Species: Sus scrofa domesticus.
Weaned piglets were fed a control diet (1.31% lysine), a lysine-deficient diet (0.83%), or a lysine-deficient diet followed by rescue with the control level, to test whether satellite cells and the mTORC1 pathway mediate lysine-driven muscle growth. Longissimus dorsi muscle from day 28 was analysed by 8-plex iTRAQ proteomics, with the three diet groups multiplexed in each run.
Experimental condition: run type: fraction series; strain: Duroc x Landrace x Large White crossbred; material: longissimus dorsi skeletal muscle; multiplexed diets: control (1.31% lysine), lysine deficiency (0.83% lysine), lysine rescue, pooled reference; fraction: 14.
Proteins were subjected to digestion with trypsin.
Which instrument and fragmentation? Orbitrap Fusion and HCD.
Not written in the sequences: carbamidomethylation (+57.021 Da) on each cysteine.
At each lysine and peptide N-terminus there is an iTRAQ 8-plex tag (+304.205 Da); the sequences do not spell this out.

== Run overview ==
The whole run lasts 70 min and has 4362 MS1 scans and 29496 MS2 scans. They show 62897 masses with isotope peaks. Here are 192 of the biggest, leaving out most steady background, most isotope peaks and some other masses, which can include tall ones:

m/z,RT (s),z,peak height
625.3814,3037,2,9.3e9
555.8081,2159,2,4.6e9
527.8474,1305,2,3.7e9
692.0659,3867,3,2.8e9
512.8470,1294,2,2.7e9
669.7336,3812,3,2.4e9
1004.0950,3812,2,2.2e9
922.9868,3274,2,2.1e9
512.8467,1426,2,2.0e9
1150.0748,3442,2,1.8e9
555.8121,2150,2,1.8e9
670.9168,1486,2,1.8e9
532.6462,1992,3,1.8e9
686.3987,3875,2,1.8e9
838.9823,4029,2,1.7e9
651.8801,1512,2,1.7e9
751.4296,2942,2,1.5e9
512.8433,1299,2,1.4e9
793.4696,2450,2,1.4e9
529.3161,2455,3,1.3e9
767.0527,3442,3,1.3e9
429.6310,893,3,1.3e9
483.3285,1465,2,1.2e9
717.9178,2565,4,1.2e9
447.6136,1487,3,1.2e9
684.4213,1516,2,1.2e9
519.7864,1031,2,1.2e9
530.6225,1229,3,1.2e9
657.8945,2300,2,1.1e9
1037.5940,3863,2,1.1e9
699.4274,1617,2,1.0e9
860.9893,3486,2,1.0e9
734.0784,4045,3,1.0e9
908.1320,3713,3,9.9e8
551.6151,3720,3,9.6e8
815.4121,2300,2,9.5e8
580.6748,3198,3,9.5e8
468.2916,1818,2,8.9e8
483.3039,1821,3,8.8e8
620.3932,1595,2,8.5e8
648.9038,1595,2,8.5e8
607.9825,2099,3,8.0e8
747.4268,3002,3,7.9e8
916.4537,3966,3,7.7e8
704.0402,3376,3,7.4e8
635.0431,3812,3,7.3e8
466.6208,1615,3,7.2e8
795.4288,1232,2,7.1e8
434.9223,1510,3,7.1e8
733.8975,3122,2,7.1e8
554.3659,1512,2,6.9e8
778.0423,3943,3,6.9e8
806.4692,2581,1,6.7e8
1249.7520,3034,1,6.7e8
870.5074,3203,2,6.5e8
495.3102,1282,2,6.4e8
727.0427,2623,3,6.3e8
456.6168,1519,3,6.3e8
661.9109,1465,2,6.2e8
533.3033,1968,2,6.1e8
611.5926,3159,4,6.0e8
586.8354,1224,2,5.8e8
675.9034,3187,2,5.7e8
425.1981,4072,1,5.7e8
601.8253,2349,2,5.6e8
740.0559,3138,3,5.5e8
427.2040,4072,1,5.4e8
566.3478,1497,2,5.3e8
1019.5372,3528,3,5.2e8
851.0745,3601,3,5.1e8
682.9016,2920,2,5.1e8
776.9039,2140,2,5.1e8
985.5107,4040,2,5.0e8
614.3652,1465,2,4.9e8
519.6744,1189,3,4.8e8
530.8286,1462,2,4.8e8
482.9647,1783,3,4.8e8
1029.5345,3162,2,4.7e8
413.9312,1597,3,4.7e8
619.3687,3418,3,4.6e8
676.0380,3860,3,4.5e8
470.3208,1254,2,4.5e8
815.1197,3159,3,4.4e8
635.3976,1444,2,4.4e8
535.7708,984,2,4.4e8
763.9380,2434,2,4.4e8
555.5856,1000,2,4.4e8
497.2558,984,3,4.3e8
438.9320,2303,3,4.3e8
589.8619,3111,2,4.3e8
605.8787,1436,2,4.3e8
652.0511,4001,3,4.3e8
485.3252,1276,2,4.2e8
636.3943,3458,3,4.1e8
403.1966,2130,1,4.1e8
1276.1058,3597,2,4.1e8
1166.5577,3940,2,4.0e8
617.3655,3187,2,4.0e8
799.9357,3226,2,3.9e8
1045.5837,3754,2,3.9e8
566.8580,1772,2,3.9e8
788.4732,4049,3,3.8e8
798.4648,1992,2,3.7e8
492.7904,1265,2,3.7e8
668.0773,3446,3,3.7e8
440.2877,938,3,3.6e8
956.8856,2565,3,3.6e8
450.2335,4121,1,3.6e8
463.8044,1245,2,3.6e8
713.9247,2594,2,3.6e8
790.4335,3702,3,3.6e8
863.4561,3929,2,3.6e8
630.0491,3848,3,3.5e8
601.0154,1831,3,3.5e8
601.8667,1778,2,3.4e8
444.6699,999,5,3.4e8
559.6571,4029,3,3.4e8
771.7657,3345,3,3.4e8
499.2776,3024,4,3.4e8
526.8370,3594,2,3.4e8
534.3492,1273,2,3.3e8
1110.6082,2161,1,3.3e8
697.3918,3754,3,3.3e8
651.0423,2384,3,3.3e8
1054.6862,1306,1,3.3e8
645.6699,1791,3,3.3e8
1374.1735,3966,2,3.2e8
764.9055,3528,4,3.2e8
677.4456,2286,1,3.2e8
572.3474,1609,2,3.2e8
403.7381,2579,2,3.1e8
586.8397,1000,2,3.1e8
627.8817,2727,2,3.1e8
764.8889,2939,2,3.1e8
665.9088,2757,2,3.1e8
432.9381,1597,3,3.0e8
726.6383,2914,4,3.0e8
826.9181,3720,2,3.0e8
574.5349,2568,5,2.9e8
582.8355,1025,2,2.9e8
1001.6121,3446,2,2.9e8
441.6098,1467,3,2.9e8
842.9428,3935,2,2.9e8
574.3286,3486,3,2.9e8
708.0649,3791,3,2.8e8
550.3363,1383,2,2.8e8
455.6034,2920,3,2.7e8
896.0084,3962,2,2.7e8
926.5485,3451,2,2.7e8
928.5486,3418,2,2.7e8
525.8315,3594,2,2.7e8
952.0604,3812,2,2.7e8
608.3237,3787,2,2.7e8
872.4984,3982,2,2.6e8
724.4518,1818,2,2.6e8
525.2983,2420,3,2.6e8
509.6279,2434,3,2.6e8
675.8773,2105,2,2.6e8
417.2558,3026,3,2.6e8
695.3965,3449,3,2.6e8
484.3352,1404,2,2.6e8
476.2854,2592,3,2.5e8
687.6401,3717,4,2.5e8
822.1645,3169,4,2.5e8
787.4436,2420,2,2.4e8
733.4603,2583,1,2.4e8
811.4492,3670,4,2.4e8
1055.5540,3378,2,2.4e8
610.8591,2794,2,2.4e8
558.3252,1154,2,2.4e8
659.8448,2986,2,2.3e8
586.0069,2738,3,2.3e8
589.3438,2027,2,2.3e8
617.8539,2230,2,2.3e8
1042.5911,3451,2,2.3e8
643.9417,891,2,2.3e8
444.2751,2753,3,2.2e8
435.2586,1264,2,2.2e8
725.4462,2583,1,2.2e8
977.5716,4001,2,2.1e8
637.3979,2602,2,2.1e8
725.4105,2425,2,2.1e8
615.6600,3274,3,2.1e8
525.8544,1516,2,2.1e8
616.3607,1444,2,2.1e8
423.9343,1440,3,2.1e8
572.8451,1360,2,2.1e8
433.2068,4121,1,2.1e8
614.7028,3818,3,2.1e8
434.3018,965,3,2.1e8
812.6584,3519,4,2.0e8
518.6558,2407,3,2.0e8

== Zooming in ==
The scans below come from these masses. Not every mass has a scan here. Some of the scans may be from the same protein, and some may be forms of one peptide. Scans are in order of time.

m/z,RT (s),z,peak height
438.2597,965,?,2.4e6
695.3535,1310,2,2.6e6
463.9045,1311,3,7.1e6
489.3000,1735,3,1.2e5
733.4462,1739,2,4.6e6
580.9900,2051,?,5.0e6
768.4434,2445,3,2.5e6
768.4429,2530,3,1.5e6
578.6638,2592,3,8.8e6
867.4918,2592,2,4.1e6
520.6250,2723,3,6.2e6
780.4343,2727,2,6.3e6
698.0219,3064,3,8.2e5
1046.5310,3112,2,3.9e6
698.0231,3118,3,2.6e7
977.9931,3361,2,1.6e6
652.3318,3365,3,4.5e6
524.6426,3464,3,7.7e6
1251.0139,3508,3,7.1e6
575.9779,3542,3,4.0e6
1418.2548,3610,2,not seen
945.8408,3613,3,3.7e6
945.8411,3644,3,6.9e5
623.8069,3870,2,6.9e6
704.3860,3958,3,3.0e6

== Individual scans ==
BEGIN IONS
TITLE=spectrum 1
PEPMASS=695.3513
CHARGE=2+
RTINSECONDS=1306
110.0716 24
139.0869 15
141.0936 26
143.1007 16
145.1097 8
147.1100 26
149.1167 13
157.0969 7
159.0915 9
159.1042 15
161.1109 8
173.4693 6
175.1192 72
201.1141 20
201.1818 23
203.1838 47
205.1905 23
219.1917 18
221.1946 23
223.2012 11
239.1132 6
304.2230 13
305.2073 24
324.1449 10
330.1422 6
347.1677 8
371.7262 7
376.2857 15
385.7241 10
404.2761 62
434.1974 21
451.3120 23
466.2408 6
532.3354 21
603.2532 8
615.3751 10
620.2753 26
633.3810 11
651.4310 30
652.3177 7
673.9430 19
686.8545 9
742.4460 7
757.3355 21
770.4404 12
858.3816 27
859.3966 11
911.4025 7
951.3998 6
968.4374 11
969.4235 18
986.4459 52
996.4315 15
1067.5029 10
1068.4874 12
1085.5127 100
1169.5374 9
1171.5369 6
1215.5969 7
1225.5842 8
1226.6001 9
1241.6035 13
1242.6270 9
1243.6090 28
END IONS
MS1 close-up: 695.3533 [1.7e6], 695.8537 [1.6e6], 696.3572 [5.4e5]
Peaks accounted for: 175.12 (y1), 347.17 (y3), 434.20 (y4), 620.28 (y5), 757.34 (y6), 858.38 (y7), 986.45 (y8), 404.28 (b1), 532.34 (b2), 633.38 (b3), 770.44 (b4), 385.72 (b4^2+), 1215.60 (b8), 330.14 (y3-17), 603.25 (y5-17), 968.44 (y8-18), 969.42 (y8-17), 615.38 (b3-18), 376.29 (a1), 742.45 (a4), 686.85 (prec-17^2+), 110.07 (Imm-H), 159.09 (Imm-W)
Candidates: {"VQTHWSGDR": "probable, 90%"}
From: Myomesin-1 (MYOM1, A0A480KXA1)

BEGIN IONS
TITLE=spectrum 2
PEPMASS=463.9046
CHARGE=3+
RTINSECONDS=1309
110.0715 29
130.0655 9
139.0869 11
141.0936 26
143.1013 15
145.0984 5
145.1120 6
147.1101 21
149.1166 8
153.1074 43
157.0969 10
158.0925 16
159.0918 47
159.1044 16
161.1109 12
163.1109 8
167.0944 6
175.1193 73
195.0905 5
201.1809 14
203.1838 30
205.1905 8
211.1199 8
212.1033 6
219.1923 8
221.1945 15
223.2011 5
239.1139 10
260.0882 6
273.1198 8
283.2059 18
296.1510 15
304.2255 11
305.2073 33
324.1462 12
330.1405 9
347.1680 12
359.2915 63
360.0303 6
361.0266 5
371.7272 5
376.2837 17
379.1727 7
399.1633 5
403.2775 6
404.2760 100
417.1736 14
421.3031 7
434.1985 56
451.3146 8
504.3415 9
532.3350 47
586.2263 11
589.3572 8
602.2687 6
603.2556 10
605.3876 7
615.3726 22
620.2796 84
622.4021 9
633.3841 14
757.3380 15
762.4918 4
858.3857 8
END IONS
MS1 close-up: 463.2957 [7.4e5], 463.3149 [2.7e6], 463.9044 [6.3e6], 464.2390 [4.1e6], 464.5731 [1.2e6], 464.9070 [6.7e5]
Same neutral mass as scan 1, at another charge and at about the same time. The peaks in common include scan 1's b2, b3, y1, y3, y4, y5, y6 and y7.
Peaks accounted for: 175.12 (y1), 347.17 (y3), 434.20 (y4), 620.28 (y5), 757.34 (y6), 379.17 (y6^2+), 858.39 (y7), 532.34 (b2), 633.38 (b3), 158.09 (y1-17), 273.12 (y2-17), 330.14 (y3-17), 417.17 (y4-17), 602.27 (y5-18), 603.26 (y5-17), 615.37 (b3-18), 376.28 (a1), 504.34 (a2), 605.39 (a3), 211.12 (int(TH-28)), 239.11 (int(TH)), 260.09 (int(SGD)), 296.15 (int(HW-28)), 324.15 (int(HW)), 110.07 (Imm-H), 159.09 (Imm-W)
Candidates: {"VQTHWSGDR": "probable, 90%"}
From: Myomesin-1 (MYOM1, A0A480KXA1)

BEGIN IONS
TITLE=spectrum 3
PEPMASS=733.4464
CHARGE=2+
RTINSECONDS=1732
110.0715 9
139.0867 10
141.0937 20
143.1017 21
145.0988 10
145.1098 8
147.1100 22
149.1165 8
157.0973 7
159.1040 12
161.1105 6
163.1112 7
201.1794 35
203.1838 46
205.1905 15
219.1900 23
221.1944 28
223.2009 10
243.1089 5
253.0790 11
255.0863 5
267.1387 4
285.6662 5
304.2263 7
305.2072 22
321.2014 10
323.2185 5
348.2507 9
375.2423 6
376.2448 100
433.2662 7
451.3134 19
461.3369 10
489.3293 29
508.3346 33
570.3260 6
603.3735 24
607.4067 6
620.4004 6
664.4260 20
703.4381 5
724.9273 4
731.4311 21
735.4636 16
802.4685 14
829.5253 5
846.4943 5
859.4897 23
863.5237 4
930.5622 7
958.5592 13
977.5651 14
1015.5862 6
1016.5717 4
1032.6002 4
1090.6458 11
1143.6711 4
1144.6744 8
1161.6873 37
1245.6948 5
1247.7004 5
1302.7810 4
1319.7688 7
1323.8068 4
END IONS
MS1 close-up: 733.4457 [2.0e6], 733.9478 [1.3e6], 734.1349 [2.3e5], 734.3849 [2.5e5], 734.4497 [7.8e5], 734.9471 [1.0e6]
Peaks accounted for: 451.31 (y1), 508.33 (y2), 607.41 (y3), 664.43 (y4), 735.46 (y5), 863.52 (y6), 977.57 (y7), 1090.65 (y8), 376.24 (b1), 489.33 (b2), 603.37 (b3), 731.43 (b4), 802.47 (b5), 859.49 (b6), 958.56 (b7), 1015.59 (b8), 846.49 (y6-17), 348.25 (a1), 461.34 (a2), 703.44 (a4), 930.56 (a7), 724.93 (prec-17^2+), 157.10 (int(GV)), 243.11 (int(NQ))
Candidates: {"AINQAGVGK": "secure, 99%"}
From: Myomesin-1 (MYOM1, A0A480KXA1)

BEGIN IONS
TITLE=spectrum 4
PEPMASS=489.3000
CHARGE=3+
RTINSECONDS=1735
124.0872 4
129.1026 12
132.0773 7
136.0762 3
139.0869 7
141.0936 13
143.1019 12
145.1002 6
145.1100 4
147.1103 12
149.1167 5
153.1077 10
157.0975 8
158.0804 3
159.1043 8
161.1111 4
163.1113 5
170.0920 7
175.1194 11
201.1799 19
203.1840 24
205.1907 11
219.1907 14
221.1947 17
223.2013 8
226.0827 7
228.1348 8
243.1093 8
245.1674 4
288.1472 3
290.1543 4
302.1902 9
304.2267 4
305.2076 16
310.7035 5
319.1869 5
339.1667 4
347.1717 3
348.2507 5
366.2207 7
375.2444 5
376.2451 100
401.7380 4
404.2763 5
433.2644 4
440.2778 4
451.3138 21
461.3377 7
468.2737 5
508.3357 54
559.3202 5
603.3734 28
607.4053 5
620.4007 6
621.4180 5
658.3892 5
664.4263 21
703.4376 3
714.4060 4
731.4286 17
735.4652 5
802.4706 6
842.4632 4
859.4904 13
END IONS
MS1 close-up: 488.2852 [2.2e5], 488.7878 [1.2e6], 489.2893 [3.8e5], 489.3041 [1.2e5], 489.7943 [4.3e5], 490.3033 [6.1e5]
Same neutral mass as scan 3, at another charge and at about the same time. Recurring here: that scan's b4, b5, b6, y1, y2, y3, y4 and y5.
Peaks accounted for: 451.31 (y1), 508.34 (y2), 607.41 (y3), 664.43 (y4), 735.47 (y5), 376.25 (b1), 603.37 (b3), 731.43 (b4), 802.47 (b5), 859.49 (b6), 714.41 (b4-17), 842.46 (b6-17), 348.25 (a1), 461.34 (a2), 703.44 (a4), 129.10 (int(GV-28)), 157.10 (int(GV)), 228.13 (int(IN)), 243.11 (int(NQ))
Candidates: {"AINQAGVGK": "secure, 99%"}
From: Myomesin-1 (MYOM1, A0A480KXA1)

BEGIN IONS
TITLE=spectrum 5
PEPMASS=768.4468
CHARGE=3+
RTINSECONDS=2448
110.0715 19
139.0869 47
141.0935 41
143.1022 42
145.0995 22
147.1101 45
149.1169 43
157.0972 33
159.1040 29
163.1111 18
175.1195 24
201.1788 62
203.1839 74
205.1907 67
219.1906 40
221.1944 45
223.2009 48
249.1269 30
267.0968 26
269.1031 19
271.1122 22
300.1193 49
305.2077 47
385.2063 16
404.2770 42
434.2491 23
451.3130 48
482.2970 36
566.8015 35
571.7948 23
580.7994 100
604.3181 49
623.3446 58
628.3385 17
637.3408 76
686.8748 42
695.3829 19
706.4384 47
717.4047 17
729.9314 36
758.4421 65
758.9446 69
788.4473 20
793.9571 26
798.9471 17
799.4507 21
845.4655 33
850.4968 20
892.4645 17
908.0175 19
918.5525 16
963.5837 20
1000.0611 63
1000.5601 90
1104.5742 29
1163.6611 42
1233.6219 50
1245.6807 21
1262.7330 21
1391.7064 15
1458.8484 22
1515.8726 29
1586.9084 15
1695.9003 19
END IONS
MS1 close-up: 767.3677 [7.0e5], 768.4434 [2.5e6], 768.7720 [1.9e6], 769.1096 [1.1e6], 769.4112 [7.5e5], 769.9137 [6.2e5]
Peaks accounted for: 451.31 (y1), 706.44 (y4), 963.58 (y6), 482.30 (y6^2+), 1163.66 (y8), 1262.73 (y9), 1458.85 (y11), 729.93 (y11^2+), 1515.87 (y12), 758.44 (y12^2+), 1586.91 (y13), 793.96 (y13^2+), 850.50 (y14^2+), 908.02 (y15^2+), 604.32 (b3), 717.40 (b4), 788.45 (b5), 845.47 (b6), 799.45 (b13^2+), 758.94 (y12^2+ isotope)
Candidates: {"PSDLAGPVVAETRPGTK": "secure, 99%"}
From: Myomesin-1 (MYOM1, A0A480KXA1)

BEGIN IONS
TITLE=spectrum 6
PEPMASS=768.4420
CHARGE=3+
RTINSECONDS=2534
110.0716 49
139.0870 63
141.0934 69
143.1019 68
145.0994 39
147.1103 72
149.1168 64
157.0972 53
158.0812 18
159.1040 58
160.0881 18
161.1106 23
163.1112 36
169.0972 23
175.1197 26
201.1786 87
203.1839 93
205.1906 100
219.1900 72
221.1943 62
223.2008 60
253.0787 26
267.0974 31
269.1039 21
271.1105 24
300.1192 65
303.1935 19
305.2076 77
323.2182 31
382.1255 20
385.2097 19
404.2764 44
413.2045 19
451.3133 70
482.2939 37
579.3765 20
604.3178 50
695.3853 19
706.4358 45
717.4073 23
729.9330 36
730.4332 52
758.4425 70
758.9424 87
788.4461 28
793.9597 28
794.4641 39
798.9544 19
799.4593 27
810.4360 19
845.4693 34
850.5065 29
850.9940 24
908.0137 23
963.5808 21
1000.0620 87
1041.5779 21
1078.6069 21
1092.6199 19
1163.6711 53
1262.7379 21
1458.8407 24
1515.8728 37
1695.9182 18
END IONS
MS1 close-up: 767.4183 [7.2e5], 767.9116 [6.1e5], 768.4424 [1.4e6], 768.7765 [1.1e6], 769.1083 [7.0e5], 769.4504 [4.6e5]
Same precursor as scan 5. Shared peaks include scan 5's y9, y11, y11^2+, y12, y12^2+, y13^2+, y14^2+ and y15^2+.
Peaks accounted for: 451.31 (y1), 706.44 (y4), 963.58 (y6), 482.29 (y6^2+), 1092.62 (y7), 1163.67 (y8), 1262.74 (y9), 1458.84 (y11), 729.93 (y11^2+), 1515.87 (y12), 758.44 (y12^2+), 793.96 (y13^2+), 850.51 (y14^2+), 908.01 (y15^2+), 604.32 (b3), 717.41 (b4), 788.45 (b5), 845.47 (b6), 1041.58 (b8), 799.46 (b13^2+), 730.43 (y11^2+ isotope), 758.94 (y12^2+ isotope), 794.46 (y13^2+ isotope)
Candidates: {"PSDLAGPVVAETRPGTK": "secure, 99%"}
From: Myomesin-1 (MYOM1, A0A480KXA1)

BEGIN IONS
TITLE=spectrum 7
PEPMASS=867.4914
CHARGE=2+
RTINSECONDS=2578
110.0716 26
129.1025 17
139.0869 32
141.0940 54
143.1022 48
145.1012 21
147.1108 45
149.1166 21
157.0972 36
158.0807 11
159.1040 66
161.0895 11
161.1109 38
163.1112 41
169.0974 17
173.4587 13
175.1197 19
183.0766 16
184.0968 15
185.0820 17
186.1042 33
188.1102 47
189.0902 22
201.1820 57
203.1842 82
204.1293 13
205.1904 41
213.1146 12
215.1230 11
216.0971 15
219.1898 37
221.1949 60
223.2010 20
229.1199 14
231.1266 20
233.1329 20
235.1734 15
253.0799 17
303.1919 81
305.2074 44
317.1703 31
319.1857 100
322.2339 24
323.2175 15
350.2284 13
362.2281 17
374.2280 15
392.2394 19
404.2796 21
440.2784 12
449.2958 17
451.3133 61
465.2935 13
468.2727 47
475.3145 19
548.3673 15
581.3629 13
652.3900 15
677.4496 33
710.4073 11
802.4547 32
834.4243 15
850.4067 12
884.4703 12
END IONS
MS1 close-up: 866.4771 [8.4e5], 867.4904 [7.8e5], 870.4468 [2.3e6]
Peaks accounted for: 451.31 (y1), 652.39 (y4), 468.27 (b1), 581.36 (b2), 710.41 (b3), 884.47 (b5), 440.28 (a1)
Candidates: {"YIESSVVGSGK": "uncertain, 55%", "other": "uncertain, 45%"}
From: Myomesin-1 (MYOM1, A0A480KXA1), if the peptide is right

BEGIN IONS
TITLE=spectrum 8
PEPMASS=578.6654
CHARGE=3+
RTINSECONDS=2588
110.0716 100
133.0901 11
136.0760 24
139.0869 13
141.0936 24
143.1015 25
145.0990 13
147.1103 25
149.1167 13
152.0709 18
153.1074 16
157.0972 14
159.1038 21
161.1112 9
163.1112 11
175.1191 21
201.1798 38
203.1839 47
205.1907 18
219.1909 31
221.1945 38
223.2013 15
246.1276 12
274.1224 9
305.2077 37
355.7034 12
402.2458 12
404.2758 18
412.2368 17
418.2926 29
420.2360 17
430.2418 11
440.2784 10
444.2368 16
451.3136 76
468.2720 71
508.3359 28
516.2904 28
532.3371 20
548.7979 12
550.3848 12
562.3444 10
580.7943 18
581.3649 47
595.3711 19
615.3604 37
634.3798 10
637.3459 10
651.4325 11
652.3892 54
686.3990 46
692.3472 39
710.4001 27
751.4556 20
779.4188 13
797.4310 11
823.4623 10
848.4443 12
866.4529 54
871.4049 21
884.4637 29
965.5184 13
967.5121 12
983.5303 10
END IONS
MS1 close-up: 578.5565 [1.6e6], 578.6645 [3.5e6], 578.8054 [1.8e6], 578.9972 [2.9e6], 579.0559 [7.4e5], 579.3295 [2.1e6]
Peaks accounted for: 451.31 (y1), 508.34 (y2), 595.37 (y3), 652.39 (y4), 751.46 (y5), 468.27 (b1), 581.36 (b2), 710.40 (b3), 797.43 (b4), 884.46 (b5), 983.53 (b6), 634.38 (y4-18), 779.42 (b4-18), 866.45 (b5-18), 965.52 (b6-18), 440.28 (a1), 136.08 (Imm-Y)
Candidates: {"YIESSVVGSGK": "secure, 99%"}
From: Myomesin-1 (MYOM1, A0A480KXA1)

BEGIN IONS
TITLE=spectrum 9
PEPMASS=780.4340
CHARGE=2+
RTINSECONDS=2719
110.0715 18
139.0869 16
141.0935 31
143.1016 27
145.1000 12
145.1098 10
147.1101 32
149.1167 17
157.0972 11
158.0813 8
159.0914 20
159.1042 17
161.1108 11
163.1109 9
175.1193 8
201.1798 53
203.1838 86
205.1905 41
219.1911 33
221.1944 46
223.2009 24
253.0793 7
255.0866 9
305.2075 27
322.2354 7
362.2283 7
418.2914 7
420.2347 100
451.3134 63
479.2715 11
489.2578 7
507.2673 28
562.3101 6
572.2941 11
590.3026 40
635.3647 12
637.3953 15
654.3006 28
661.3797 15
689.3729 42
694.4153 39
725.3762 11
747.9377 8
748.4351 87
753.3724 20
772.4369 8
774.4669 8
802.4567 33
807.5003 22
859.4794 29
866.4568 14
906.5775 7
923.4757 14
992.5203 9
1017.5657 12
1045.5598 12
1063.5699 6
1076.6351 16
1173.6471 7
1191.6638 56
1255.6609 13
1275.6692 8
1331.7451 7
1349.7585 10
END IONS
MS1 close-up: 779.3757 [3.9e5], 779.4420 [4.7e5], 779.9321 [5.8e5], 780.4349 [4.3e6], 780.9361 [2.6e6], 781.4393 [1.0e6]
Peaks accounted for: 451.31 (y1), 637.40 (y2), 694.42 (y3), 807.50 (y4), 906.58 (y5), 420.23 (b1), 507.27 (b2), 654.30 (b3), 753.37 (b4), 866.46 (b5), 923.48 (b6), 1076.64 (y7-64), 562.31 (y7-17^2+), 489.26 (b2-18), 590.30 (b3-64), 689.37 (b4-64), 802.46 (b5-64), 859.48 (b6-64), 1045.56 (b7-64), 479.27 (a2), 725.38 (a4), 748.44 (prec-64^2+), 159.09 (Imm-W)
Candidates: {"DSM[Oxidation]VLGWK": "secure, 99%"}
From: Myomesin-1 (MYOM1, A0A480KXA1)

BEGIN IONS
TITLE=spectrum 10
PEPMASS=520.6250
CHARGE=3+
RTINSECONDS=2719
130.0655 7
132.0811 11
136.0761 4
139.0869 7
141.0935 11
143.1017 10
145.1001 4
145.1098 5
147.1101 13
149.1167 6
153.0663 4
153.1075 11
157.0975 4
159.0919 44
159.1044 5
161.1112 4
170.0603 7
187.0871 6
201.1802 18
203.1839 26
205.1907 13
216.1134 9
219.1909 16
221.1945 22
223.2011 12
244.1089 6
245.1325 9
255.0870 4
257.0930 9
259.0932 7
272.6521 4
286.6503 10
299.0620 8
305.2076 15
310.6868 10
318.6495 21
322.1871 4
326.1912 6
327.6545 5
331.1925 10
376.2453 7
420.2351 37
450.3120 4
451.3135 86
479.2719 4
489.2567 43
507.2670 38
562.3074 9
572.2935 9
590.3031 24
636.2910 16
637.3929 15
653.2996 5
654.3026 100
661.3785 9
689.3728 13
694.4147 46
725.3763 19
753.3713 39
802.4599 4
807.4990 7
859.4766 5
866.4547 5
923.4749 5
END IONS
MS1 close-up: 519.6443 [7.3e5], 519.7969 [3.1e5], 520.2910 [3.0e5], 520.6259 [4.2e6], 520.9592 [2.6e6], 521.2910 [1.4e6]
The same neutral mass as scan 9, at another charge and at about the same time. Shared peaks include scan 9's b3, b4, b5, b6, y1, y2, y3 and y4.
Peaks accounted for: 451.31 (y1), 637.39 (y2), 694.41 (y3), 807.50 (y4), 420.24 (b1), 507.27 (b2), 654.30 (b3), 753.37 (b4), 866.45 (b5), 923.47 (b6), 310.69 (y2-17^2+), 562.31 (y7-17^2+), 489.26 (b2-18), 590.30 (b3-64), 636.29 (b3-18), 689.37 (b4-64), 802.46 (b5-64), 859.48 (b6-64), 479.27 (a2), 725.38 (a4), 216.11 (int(GW-28)), 244.11 (int(GW)), 159.09 (Imm-W)
Candidates: {"DSM[Oxidation]VLGWK": "secure, 99%"}
From: Myomesin-1 (MYOM1, A0A480KXA1)

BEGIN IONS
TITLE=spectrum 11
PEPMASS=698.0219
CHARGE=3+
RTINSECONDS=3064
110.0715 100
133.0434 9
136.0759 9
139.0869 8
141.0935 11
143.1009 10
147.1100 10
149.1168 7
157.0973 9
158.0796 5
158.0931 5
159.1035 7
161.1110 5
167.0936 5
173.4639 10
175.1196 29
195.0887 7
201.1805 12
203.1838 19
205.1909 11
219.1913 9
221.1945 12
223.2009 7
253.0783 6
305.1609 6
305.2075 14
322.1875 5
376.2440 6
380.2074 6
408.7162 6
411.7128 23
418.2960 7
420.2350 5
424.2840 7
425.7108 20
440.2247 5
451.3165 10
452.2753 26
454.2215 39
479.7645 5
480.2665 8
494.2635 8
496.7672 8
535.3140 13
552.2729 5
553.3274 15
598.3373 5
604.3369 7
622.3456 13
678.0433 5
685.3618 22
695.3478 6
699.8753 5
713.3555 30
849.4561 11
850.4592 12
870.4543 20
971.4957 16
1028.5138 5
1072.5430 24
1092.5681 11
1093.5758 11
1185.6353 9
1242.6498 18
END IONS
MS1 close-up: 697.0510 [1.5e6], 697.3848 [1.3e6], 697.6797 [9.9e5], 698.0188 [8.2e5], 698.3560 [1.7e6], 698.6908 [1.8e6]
Peaks accounted for: 175.12 (y1), 322.19 (y2), 598.34 (y4), 685.36 (y5), 870.45 (y7), 971.50 (y8), 1072.54 (y9), 1185.64 (y10), 1242.65 (y11), 452.28 (b1), 553.33 (b2), 713.36 (b3), 425.71 (b4^2+), 454.22 (b5^2+), 158.09 (y1-17), 305.16 (y2-17), 535.31 (b2-18), 695.35 (b3-18), 424.28 (a1), 167.09 (int(HG-28)), 195.09 (int(HG)), 110.07 (Imm-H), 133.04 (Imm-C(cam)), 136.08 (Imm-Y)
Candidates: {"FTCHGLTTGQSYIFR": "secure, 99%"}
From: Myomesin-1 (MYOM1, A0A480KXA1)

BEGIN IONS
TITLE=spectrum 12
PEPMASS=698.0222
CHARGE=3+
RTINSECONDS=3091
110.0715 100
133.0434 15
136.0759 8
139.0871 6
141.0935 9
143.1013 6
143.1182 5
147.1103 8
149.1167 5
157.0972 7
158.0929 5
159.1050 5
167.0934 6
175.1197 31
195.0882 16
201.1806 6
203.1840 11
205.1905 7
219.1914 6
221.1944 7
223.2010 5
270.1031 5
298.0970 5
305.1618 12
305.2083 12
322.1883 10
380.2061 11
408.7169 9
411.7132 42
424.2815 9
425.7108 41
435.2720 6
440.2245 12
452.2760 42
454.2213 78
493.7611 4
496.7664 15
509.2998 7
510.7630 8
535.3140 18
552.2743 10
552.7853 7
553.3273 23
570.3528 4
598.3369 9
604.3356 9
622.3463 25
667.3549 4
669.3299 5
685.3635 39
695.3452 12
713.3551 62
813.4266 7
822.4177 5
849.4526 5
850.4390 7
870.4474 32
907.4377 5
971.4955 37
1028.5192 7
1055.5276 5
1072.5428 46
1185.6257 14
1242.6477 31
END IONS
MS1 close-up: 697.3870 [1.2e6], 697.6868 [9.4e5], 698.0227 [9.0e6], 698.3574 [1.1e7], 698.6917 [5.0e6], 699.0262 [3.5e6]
The same precursor as scan 11 and at about the same time. Recurring here: scan 11's y2, y4, y5, y7, y8, y9, y10 and y11.
Peaks accounted for: 175.12 (y1), 322.19 (y2), 435.27 (y3), 598.34 (y4), 685.36 (y5), 813.43 (y6), 870.45 (y7), 971.50 (y8), 1072.54 (y9), 1185.63 (y10), 1242.65 (y11), 452.28 (b1), 553.33 (b2), 713.36 (b3), 425.71 (b4^2+), 907.44 (b5), 454.22 (b5^2+), 510.76 (b6^2+), 158.09 (y1-17), 305.16 (y2-17), 667.35 (y5-18), 1055.53 (y9-17), 535.31 (b2-18), 695.35 (b3-18), 552.27 (b7-18^2+), 424.28 (a1), 167.09 (int(HG-28)), 195.09 (int(HG)), 270.10 (int(CH-28)), 298.10 (int(CH)), 110.07 (Imm-H), 133.04 (Imm-C(cam)), 136.08 (Imm-Y)
Candidates: {"FTCHGLTTGQSYIFR": "secure, 99%"}
From: Myomesin-1 (MYOM1, A0A480KXA1)

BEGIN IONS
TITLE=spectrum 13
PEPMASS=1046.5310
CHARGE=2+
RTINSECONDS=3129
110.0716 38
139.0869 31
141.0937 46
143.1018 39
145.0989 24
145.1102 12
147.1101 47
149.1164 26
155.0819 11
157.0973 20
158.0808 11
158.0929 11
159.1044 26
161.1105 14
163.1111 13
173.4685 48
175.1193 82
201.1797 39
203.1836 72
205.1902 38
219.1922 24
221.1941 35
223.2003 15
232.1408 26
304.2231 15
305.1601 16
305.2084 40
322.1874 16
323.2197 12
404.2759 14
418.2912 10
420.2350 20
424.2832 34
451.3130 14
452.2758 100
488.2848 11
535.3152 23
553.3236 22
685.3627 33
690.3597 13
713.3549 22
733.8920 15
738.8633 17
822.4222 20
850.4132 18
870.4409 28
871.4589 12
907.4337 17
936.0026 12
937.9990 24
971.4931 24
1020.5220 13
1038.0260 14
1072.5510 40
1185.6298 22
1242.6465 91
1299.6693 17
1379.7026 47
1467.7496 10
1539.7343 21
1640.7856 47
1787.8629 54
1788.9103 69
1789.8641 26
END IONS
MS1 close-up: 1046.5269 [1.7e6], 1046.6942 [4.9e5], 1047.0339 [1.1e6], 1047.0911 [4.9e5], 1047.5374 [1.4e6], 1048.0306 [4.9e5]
Same neutral mass as scan 12, at another charge. The peaks in common include that scan's y1, y2, y5, y7, y8, y9, y10 and y11.
Peaks accounted for: 175.12 (y1), 322.19 (y2), 685.36 (y5), 870.44 (y7), 971.49 (y8), 1072.55 (y9), 1185.63 (y10), 1242.65 (y11), 1379.70 (y12), 690.36 (y12^2+), 1539.73 (y13), 1640.79 (y14), 452.28 (b1), 553.32 (b2), 713.35 (b3), 850.41 (b4), 907.43 (b5), 1020.52 (b6), 158.09 (y1-17), 305.16 (y2-17), 535.32 (b2-18), 738.86 (b11-18^2+), 424.28 (a1), 822.42 (a4), 1038.03 (prec-17^2+), 110.07 (Imm-H)
Candidates: {"FTCHGLTTGQSYIFR": "secure, 99%"}
From: Myomesin-1 (MYOM1, A0A480KXA1)

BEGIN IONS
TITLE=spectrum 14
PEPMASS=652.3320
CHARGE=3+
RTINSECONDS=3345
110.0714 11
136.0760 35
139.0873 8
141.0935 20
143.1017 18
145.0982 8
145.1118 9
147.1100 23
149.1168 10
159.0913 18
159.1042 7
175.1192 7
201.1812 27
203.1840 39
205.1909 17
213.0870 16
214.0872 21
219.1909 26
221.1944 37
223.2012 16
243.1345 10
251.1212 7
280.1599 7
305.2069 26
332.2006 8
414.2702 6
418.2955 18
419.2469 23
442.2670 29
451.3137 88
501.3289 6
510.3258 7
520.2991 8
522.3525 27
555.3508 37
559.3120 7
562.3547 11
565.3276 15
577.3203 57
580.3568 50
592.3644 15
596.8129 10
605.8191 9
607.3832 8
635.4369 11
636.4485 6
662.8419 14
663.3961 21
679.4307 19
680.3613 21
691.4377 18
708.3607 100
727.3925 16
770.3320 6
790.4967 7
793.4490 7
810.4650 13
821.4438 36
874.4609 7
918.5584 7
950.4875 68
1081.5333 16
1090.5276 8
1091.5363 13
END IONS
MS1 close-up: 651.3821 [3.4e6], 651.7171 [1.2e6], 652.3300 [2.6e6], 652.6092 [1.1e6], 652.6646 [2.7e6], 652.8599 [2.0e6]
Peaks accounted for: 451.31 (y1), 580.36 (y2), 727.39 (y3), 874.46 (y4), 520.30 (b2), 577.32 (b3), 708.36 (b4), 821.44 (b5), 950.49 (b6), 1081.53 (b7), 663.40 (y3-64), 810.47 (y4-64), 559.31 (b3-18), 680.36 (a4), 793.45 (a5)
Candidates: {"NTGMIEMFM[Oxidation]EK": "secure, 99%"}
From: Myomesin-1 (MYOM1, A0A480KXA1)

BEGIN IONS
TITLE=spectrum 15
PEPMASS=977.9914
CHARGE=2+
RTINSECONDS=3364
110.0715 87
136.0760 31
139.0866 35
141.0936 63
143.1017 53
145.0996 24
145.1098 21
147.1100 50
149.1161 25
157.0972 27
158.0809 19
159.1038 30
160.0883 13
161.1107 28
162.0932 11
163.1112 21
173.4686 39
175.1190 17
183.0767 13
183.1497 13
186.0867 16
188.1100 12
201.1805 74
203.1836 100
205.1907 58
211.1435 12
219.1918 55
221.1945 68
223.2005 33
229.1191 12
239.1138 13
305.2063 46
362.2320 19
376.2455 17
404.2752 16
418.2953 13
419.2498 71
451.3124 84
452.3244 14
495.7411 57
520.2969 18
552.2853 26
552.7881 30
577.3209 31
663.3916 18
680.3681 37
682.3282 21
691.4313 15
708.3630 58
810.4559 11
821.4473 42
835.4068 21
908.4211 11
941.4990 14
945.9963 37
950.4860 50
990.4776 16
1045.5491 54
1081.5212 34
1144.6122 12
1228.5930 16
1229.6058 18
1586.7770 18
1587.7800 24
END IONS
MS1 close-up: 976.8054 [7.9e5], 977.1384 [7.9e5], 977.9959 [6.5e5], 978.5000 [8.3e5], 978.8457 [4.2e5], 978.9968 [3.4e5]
The same neutral mass as scan 14, in a different charge state and at about the same time. The peaks in common include that scan's b2, b3, b4, b5, b6, b7 and y1.
Peaks accounted for: 451.31 (y1), 419.25 (b1), 520.30 (b2), 577.32 (b3), 708.36 (b4), 821.45 (b5), 950.49 (b6), 1081.52 (b7), 1228.59 (b8), 663.39 (y3-64), 810.46 (y4-64), 941.50 (y5-64), 1229.61 (y7-18), 680.37 (a4), 946.00 (prec-64^2+)
Candidates: {"NTGMIEMFM[Oxidation]EK": "secure, 99%"}
From: Myomesin-1 (MYOM1, A0A480KXA1)

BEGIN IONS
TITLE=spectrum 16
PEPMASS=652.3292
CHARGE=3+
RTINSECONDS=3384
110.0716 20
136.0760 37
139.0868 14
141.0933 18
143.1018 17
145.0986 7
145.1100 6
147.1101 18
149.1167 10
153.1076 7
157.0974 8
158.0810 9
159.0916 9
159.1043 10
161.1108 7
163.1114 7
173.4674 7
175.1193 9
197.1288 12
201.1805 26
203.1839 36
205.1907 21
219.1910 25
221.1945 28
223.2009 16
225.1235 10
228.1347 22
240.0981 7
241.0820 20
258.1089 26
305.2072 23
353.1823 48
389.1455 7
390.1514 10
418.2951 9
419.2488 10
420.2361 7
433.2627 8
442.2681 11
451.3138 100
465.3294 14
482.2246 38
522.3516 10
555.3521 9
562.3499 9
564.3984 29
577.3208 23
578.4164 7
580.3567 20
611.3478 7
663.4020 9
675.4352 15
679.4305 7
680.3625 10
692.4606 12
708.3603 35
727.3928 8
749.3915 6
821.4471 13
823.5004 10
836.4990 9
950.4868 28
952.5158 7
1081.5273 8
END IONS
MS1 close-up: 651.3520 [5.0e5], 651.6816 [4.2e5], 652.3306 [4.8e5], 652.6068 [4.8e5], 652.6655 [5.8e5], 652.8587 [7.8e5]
Same neutral mass as scan 15, at another charge and at about the same time. Recurring here: that scan's b1, b3, b4, b5, b6, b7 and y1.
Peaks accounted for: 451.31 (y1), 580.36 (y2), 727.39 (y3), 419.25 (b1), 577.32 (b3), 708.36 (b4), 821.45 (b5), 950.49 (b6), 1081.53 (b7), 562.35 (y2-18), 680.36 (a4)
Candidates: {"NTGMIEMFM[Oxidation]EK": "secure, 98%"}
From: Myomesin-1 (MYOM1, A0A480KXA1)

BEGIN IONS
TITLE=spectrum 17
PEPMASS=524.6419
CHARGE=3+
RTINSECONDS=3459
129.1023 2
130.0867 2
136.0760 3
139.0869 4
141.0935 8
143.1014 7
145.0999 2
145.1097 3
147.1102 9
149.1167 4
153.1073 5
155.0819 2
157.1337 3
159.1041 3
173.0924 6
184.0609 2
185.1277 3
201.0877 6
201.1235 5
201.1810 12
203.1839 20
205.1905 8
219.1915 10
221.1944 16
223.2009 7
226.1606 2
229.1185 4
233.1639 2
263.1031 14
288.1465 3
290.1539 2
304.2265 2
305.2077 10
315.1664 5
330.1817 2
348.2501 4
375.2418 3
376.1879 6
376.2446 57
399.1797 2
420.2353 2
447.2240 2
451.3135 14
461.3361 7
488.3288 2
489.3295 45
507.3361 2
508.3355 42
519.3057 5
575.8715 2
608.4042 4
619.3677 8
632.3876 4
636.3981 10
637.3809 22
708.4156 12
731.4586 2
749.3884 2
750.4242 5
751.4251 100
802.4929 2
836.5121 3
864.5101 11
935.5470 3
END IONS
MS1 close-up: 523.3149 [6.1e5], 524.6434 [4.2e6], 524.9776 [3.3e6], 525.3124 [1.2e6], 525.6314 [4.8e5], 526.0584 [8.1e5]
Peaks accounted for: 451.31 (y1), 226.16 (y1^2+), 508.34 (y2), 637.38 (y3), 708.42 (y4), 376.24 (b1), 489.33 (b2), 636.40 (b3), 751.43 (b4), 864.51 (b5), 935.55 (b6), 619.37 (y3-18), 348.25 (a1), 461.34 (a2), 608.40 (a3), 836.51 (a5), 157.13 (int(LA-28)), 173.09 (int(AE-28)), 185.13 (int(LA)), 201.09 (int(AE)), 201.12 (int(DL-28)), 229.12 (int(DL)), 263.10 (int(FD)), 447.22 (int(FDLA))
Candidates: {"ALFDLAEGK": "secure, 99%"}
From: Myomesin-1 (MYOM1, A0A480KXA1)

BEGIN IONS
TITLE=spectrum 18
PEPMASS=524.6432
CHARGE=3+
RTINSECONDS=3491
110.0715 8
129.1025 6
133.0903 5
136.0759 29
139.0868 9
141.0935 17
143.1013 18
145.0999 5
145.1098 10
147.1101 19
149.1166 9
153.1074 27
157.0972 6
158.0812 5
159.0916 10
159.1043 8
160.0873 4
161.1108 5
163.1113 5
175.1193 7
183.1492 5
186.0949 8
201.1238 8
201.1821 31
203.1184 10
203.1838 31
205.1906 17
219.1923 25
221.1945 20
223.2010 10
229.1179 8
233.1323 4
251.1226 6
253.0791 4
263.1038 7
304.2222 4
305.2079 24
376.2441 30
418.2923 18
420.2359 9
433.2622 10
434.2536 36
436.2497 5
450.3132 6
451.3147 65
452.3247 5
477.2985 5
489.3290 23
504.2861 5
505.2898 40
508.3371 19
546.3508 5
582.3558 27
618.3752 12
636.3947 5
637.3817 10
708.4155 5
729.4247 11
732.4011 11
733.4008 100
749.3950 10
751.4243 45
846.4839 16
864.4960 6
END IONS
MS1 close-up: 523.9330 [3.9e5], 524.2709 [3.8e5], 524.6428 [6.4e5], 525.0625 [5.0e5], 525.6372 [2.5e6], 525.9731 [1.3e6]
The same precursor as scan 17. The peaks in common include that scan's b2, b3, b4, b5, y1, y2, y3 and y4.
Peaks accounted for: 451.31 (y1), 508.34 (y2), 637.38 (y3), 708.42 (y4), 376.24 (b1), 489.33 (b2), 636.39 (b3), 751.42 (b4), 864.50 (b5), 733.40 (b4-18), 846.48 (b5-18), 305.21 (cleaved tag)
Candidates: {"ALFDLAEGK": "secure, 99%"}
From: Myomesin-1 (MYOM1, A0A480KXA1)

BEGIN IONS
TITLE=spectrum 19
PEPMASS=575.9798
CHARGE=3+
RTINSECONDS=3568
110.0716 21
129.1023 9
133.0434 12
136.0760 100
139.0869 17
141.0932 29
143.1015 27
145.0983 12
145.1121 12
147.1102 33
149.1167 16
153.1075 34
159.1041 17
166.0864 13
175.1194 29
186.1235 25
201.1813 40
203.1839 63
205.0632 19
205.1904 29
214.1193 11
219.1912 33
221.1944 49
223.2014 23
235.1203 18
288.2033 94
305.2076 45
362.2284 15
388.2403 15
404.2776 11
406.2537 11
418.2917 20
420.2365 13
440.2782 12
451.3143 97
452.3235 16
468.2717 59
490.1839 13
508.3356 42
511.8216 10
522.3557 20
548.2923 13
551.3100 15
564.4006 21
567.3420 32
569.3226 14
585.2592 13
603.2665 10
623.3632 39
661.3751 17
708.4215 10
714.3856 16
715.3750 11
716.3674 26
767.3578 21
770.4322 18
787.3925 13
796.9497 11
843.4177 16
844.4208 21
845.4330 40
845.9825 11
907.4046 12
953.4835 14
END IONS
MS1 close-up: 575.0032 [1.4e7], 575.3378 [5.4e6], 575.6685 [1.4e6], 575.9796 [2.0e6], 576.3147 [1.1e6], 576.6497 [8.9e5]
Peaks accounted for: 451.31 (y1), 508.34 (y2), 623.36 (y3), 770.43 (y4), 468.27 (b1), 567.34 (b2), 714.39 (b3), 843.42 (b4), 440.28 (a1), 136.08 (Imm-Y)
Candidates: {"YVM[Oxidation]ELFDGK": "secure, 99%"}
From: Myomesin-1 (MYOM1, A0A480KXA1)

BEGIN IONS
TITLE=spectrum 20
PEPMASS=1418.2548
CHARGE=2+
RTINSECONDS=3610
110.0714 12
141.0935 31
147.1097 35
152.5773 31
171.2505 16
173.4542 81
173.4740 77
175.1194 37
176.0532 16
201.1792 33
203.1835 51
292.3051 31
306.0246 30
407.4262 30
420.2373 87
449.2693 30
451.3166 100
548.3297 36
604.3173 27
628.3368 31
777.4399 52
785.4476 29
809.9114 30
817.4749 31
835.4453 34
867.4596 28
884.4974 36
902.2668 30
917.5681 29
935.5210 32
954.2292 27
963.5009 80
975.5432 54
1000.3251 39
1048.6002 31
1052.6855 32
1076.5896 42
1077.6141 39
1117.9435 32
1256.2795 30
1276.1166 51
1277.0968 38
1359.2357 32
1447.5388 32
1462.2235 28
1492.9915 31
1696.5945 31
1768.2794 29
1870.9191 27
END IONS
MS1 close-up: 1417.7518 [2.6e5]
Peaks accounted for: 451.32 (y1), 777.44 (y4), 975.54 (y6), 449.27 (b2), 548.33 (b3), 835.45 (b6), 963.50 (b7), 1076.59 (b8)
Candidates: {"SGVTGEQIWLQINEPTPNDK with an M+1 precursor": "probable, 85%", "other": "outside chance, 15%"}
From: Myomesin-1 (MYOM1, A0A480KXA1)

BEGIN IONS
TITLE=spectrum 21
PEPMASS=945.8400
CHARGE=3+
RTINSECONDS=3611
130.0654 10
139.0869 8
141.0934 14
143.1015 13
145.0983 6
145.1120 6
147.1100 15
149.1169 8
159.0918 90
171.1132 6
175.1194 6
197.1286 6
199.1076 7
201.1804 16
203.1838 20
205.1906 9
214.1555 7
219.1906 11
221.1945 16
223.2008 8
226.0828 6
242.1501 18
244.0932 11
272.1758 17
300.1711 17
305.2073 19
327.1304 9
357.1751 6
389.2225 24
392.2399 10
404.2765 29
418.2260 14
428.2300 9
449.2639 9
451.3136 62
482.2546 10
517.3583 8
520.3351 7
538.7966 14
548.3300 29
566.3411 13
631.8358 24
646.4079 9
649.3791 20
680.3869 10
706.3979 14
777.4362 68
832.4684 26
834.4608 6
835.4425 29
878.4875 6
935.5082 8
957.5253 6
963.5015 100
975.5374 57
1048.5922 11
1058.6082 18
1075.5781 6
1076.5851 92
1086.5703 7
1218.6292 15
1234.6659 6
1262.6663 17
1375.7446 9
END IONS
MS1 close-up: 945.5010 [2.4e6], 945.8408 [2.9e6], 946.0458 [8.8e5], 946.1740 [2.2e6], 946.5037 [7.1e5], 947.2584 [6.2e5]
Peaks accounted for: 451.31 (y1), 566.34 (y2), 680.39 (y3), 777.44 (y4), 389.22 (y4^2+), 878.49 (y5), 975.54 (y6), 1218.63 (y8), 392.24 (b1), 449.26 (b2), 548.33 (b3), 649.38 (b4), 706.40 (b5), 835.44 (b6), 963.50 (b7), 1076.59 (b8), 1262.67 (b9), 1375.74 (b10), 957.53 (y6-18), 1086.57 (y7-18), 520.34 (a3), 935.51 (a7), 1048.59 (a8), 1234.67 (a9), 171.11 (int(PT-28)), 199.11 (int(PT)), 214.16 (int(QI-28)), 226.08 (int(NE-18)), 242.15 (int(QI)), 244.09 (int(NE)), 272.18 (int(IW-28)), 300.17 (int(IW)), 327.13 (int(PND)), 357.18 (int(INE)), 428.23 (int(QIW)), 159.09 (Imm-W)
Candidates: {"SGVTGEQIWLQINEPTPNDK with an M+1 precursor": "secure, 98%"}
From: Myomesin-1 (MYOM1, A0A480KXA1)

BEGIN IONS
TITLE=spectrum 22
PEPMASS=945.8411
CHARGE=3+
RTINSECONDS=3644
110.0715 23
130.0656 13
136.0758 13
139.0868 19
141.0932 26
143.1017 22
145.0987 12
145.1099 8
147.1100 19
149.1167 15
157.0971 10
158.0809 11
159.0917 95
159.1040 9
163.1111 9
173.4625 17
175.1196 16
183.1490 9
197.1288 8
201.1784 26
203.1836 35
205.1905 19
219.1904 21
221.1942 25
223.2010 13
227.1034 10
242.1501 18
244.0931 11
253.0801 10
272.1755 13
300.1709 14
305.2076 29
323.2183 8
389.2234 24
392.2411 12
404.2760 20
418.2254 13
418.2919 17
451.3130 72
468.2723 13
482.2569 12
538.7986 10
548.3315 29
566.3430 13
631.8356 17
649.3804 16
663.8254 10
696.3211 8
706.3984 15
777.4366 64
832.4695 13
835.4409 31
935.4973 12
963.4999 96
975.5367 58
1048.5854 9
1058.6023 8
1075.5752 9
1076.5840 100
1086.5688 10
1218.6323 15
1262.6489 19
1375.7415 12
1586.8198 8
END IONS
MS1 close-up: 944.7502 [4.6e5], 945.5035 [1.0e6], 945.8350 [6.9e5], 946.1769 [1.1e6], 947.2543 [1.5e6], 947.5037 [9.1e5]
Peaks accounted for: 451.31 (y1), 566.34 (y2), 777.44 (y4), 389.22 (y4^2+), 975.54 (y6), 1218.63 (y8), 392.24 (b1), 548.33 (b3), 649.38 (b4), 706.40 (b5), 835.44 (b6), 963.50 (b7), 1076.58 (b8), 1262.65 (b9), 1375.74 (b10), 1086.57 (y7-18), 1048.59 (a8), 157.10 (int(GV)), 227.10 (int(EP)), 242.15 (int(QI)), 244.09 (int(NE)), 272.18 (int(IW-28)), 300.17 (int(IW)), 159.09 (Imm-W)
Candidates: {"SGVTGEQIWLQINEPTPNDK with an M+1 precursor": "secure, 98%"}
From: Myomesin-1 (MYOM1, A0A480KXA1)

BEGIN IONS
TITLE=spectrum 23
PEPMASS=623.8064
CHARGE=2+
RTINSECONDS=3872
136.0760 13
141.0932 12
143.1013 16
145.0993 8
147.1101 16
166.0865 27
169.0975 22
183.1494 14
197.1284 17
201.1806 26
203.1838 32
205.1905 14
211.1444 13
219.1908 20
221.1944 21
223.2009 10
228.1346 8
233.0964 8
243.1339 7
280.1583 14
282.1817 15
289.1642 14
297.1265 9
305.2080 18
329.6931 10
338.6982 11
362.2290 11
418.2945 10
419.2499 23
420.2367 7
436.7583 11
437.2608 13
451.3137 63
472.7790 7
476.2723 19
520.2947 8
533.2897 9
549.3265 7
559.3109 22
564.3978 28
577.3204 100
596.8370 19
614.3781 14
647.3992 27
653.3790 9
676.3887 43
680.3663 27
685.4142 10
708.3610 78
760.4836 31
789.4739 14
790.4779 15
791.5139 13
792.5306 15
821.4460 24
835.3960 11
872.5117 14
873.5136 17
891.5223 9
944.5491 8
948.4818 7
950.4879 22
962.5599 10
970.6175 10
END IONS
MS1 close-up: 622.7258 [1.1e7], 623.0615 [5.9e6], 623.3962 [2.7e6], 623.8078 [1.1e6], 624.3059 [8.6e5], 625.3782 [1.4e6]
Against scan 16, this peptide measures about 708.37 Da lighter. The peaks in common include scan 16's b1, b3, b4, b5 and b6.
Peaks accounted for: 166.09 (y1), 297.13 (y2), 419.25 (b1), 520.29 (b2), 577.32 (b3), 708.36 (b4), 821.45 (b5), 950.49 (b6), 559.31 (b3-18), 549.33 (a3), 680.37 (a4)
Candidates: {"NTGMIEMF": "secure, 99%"}
From: Myomesin-1 (MYOM1, A0A480KXA1)

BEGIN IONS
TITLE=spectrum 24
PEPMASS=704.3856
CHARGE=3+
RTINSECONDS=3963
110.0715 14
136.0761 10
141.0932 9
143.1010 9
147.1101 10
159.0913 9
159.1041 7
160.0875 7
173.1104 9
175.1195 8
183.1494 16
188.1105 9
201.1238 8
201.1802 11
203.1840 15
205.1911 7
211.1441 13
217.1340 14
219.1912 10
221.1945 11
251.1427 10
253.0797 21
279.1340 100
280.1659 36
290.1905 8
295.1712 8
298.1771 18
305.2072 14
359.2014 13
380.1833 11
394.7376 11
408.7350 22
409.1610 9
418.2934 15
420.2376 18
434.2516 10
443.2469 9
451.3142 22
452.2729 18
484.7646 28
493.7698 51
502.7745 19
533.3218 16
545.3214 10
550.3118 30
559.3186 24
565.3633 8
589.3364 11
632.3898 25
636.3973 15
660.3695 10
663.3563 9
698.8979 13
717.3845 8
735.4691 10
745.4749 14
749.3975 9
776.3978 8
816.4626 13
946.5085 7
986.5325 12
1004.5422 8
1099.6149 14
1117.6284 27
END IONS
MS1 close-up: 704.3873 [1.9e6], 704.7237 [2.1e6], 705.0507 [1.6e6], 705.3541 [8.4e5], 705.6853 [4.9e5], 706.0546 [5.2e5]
Peaks accounted for: 279.13 (y2), 380.18 (y3), 452.27 (b1), 589.34 (b2), 295.17 (b2^2+), 660.37 (b3), 717.38 (b4), 359.20 (b4^2+), 816.46 (b5), 408.74 (b5^2+), 1004.54 (b7), 502.77 (b7^2+), 1117.63 (b8), 559.32 (b8^2+), 443.25 (b6-18^2+), 986.53 (b7-18), 493.77 (b7-18^2+), 1099.61 (b8-18), 550.31 (b8-18^2+), 698.90 (b11-18^2+), 632.39 (a3), 183.15 (int(LP-28)), 201.12 (int(LS)), 211.14 (int(LP)), 280.17 (int(PLS-18)), 298.18 (int(PLS)), 110.07 (Imm-H), 136.08 (Imm-Y)
Candidates: {"FHAGVSTLPLSFAVTPY": "secure, 99%"}
From: Myomesin-1 (MYOM1, A0A480KXA1)

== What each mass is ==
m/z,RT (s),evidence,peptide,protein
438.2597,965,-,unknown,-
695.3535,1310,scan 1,VQTHWSGDR,MYOM1
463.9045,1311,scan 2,VQTHWSGDR,MYOM1
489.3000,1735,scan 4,AINQAGVGK,MYOM1
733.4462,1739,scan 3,AINQAGVGK,MYOM1
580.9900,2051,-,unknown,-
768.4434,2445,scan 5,PSDLAGPVVAETRPGTK,MYOM1
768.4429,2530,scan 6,PSDLAGPVVAETRPGTK,MYOM1
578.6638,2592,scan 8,YIESSVVGSGK,MYOM1
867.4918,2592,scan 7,YIESSVVGSGK (uncertain),"MYOM1, if the peptide is right"
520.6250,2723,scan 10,DSM[Oxidation]VLGWK,MYOM1
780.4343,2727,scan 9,DSM[Oxidation]VLGWK,MYOM1
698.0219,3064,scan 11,FTCHGLTTGQSYIFR,MYOM1
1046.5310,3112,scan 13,FTCHGLTTGQSYIFR,MYOM1
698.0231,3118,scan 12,FTCHGLTTGQSYIFR,MYOM1
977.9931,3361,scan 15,NTGMIEMFM[Oxidation]EK,MYOM1
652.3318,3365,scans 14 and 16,NTGMIEMFM[Oxidation]EK,MYOM1
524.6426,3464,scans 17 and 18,ALFDLAEGK,MYOM1
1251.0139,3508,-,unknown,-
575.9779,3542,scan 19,YVM[Oxidation]ELFDGK,MYOM1
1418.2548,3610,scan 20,SGVTGEQIWLQINEPTPNDK with an M+1 precursor,MYOM1
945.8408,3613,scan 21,SGVTGEQIWLQINEPTPNDK with an M+1 precursor,MYOM1
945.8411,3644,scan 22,SGVTGEQIWLQINEPTPNDK with an M+1 precursor,MYOM1
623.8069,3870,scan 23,NTGMIEMF,MYOM1
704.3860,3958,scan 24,FHAGVSTLPLSFAVTPY,MYOM1

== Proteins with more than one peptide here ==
- Scans 1, 2, 3, 4, 5, 6, 8, 9, 10, 11, 12, 13, 14, 15, 16, 17, 18, 19, 20, 21, 22, 23 and 24: 12 peptides of Myomesin-1 (MYOM1, A0A480KXA1). These scans cover residues 349-365, 424-432, 666-674, 740-750, 764-778, 916-923, 1085-1110, 1265-1275, 1475-1494 and 1497-1505 of its 1656 residues. Scan 7 may belong here too.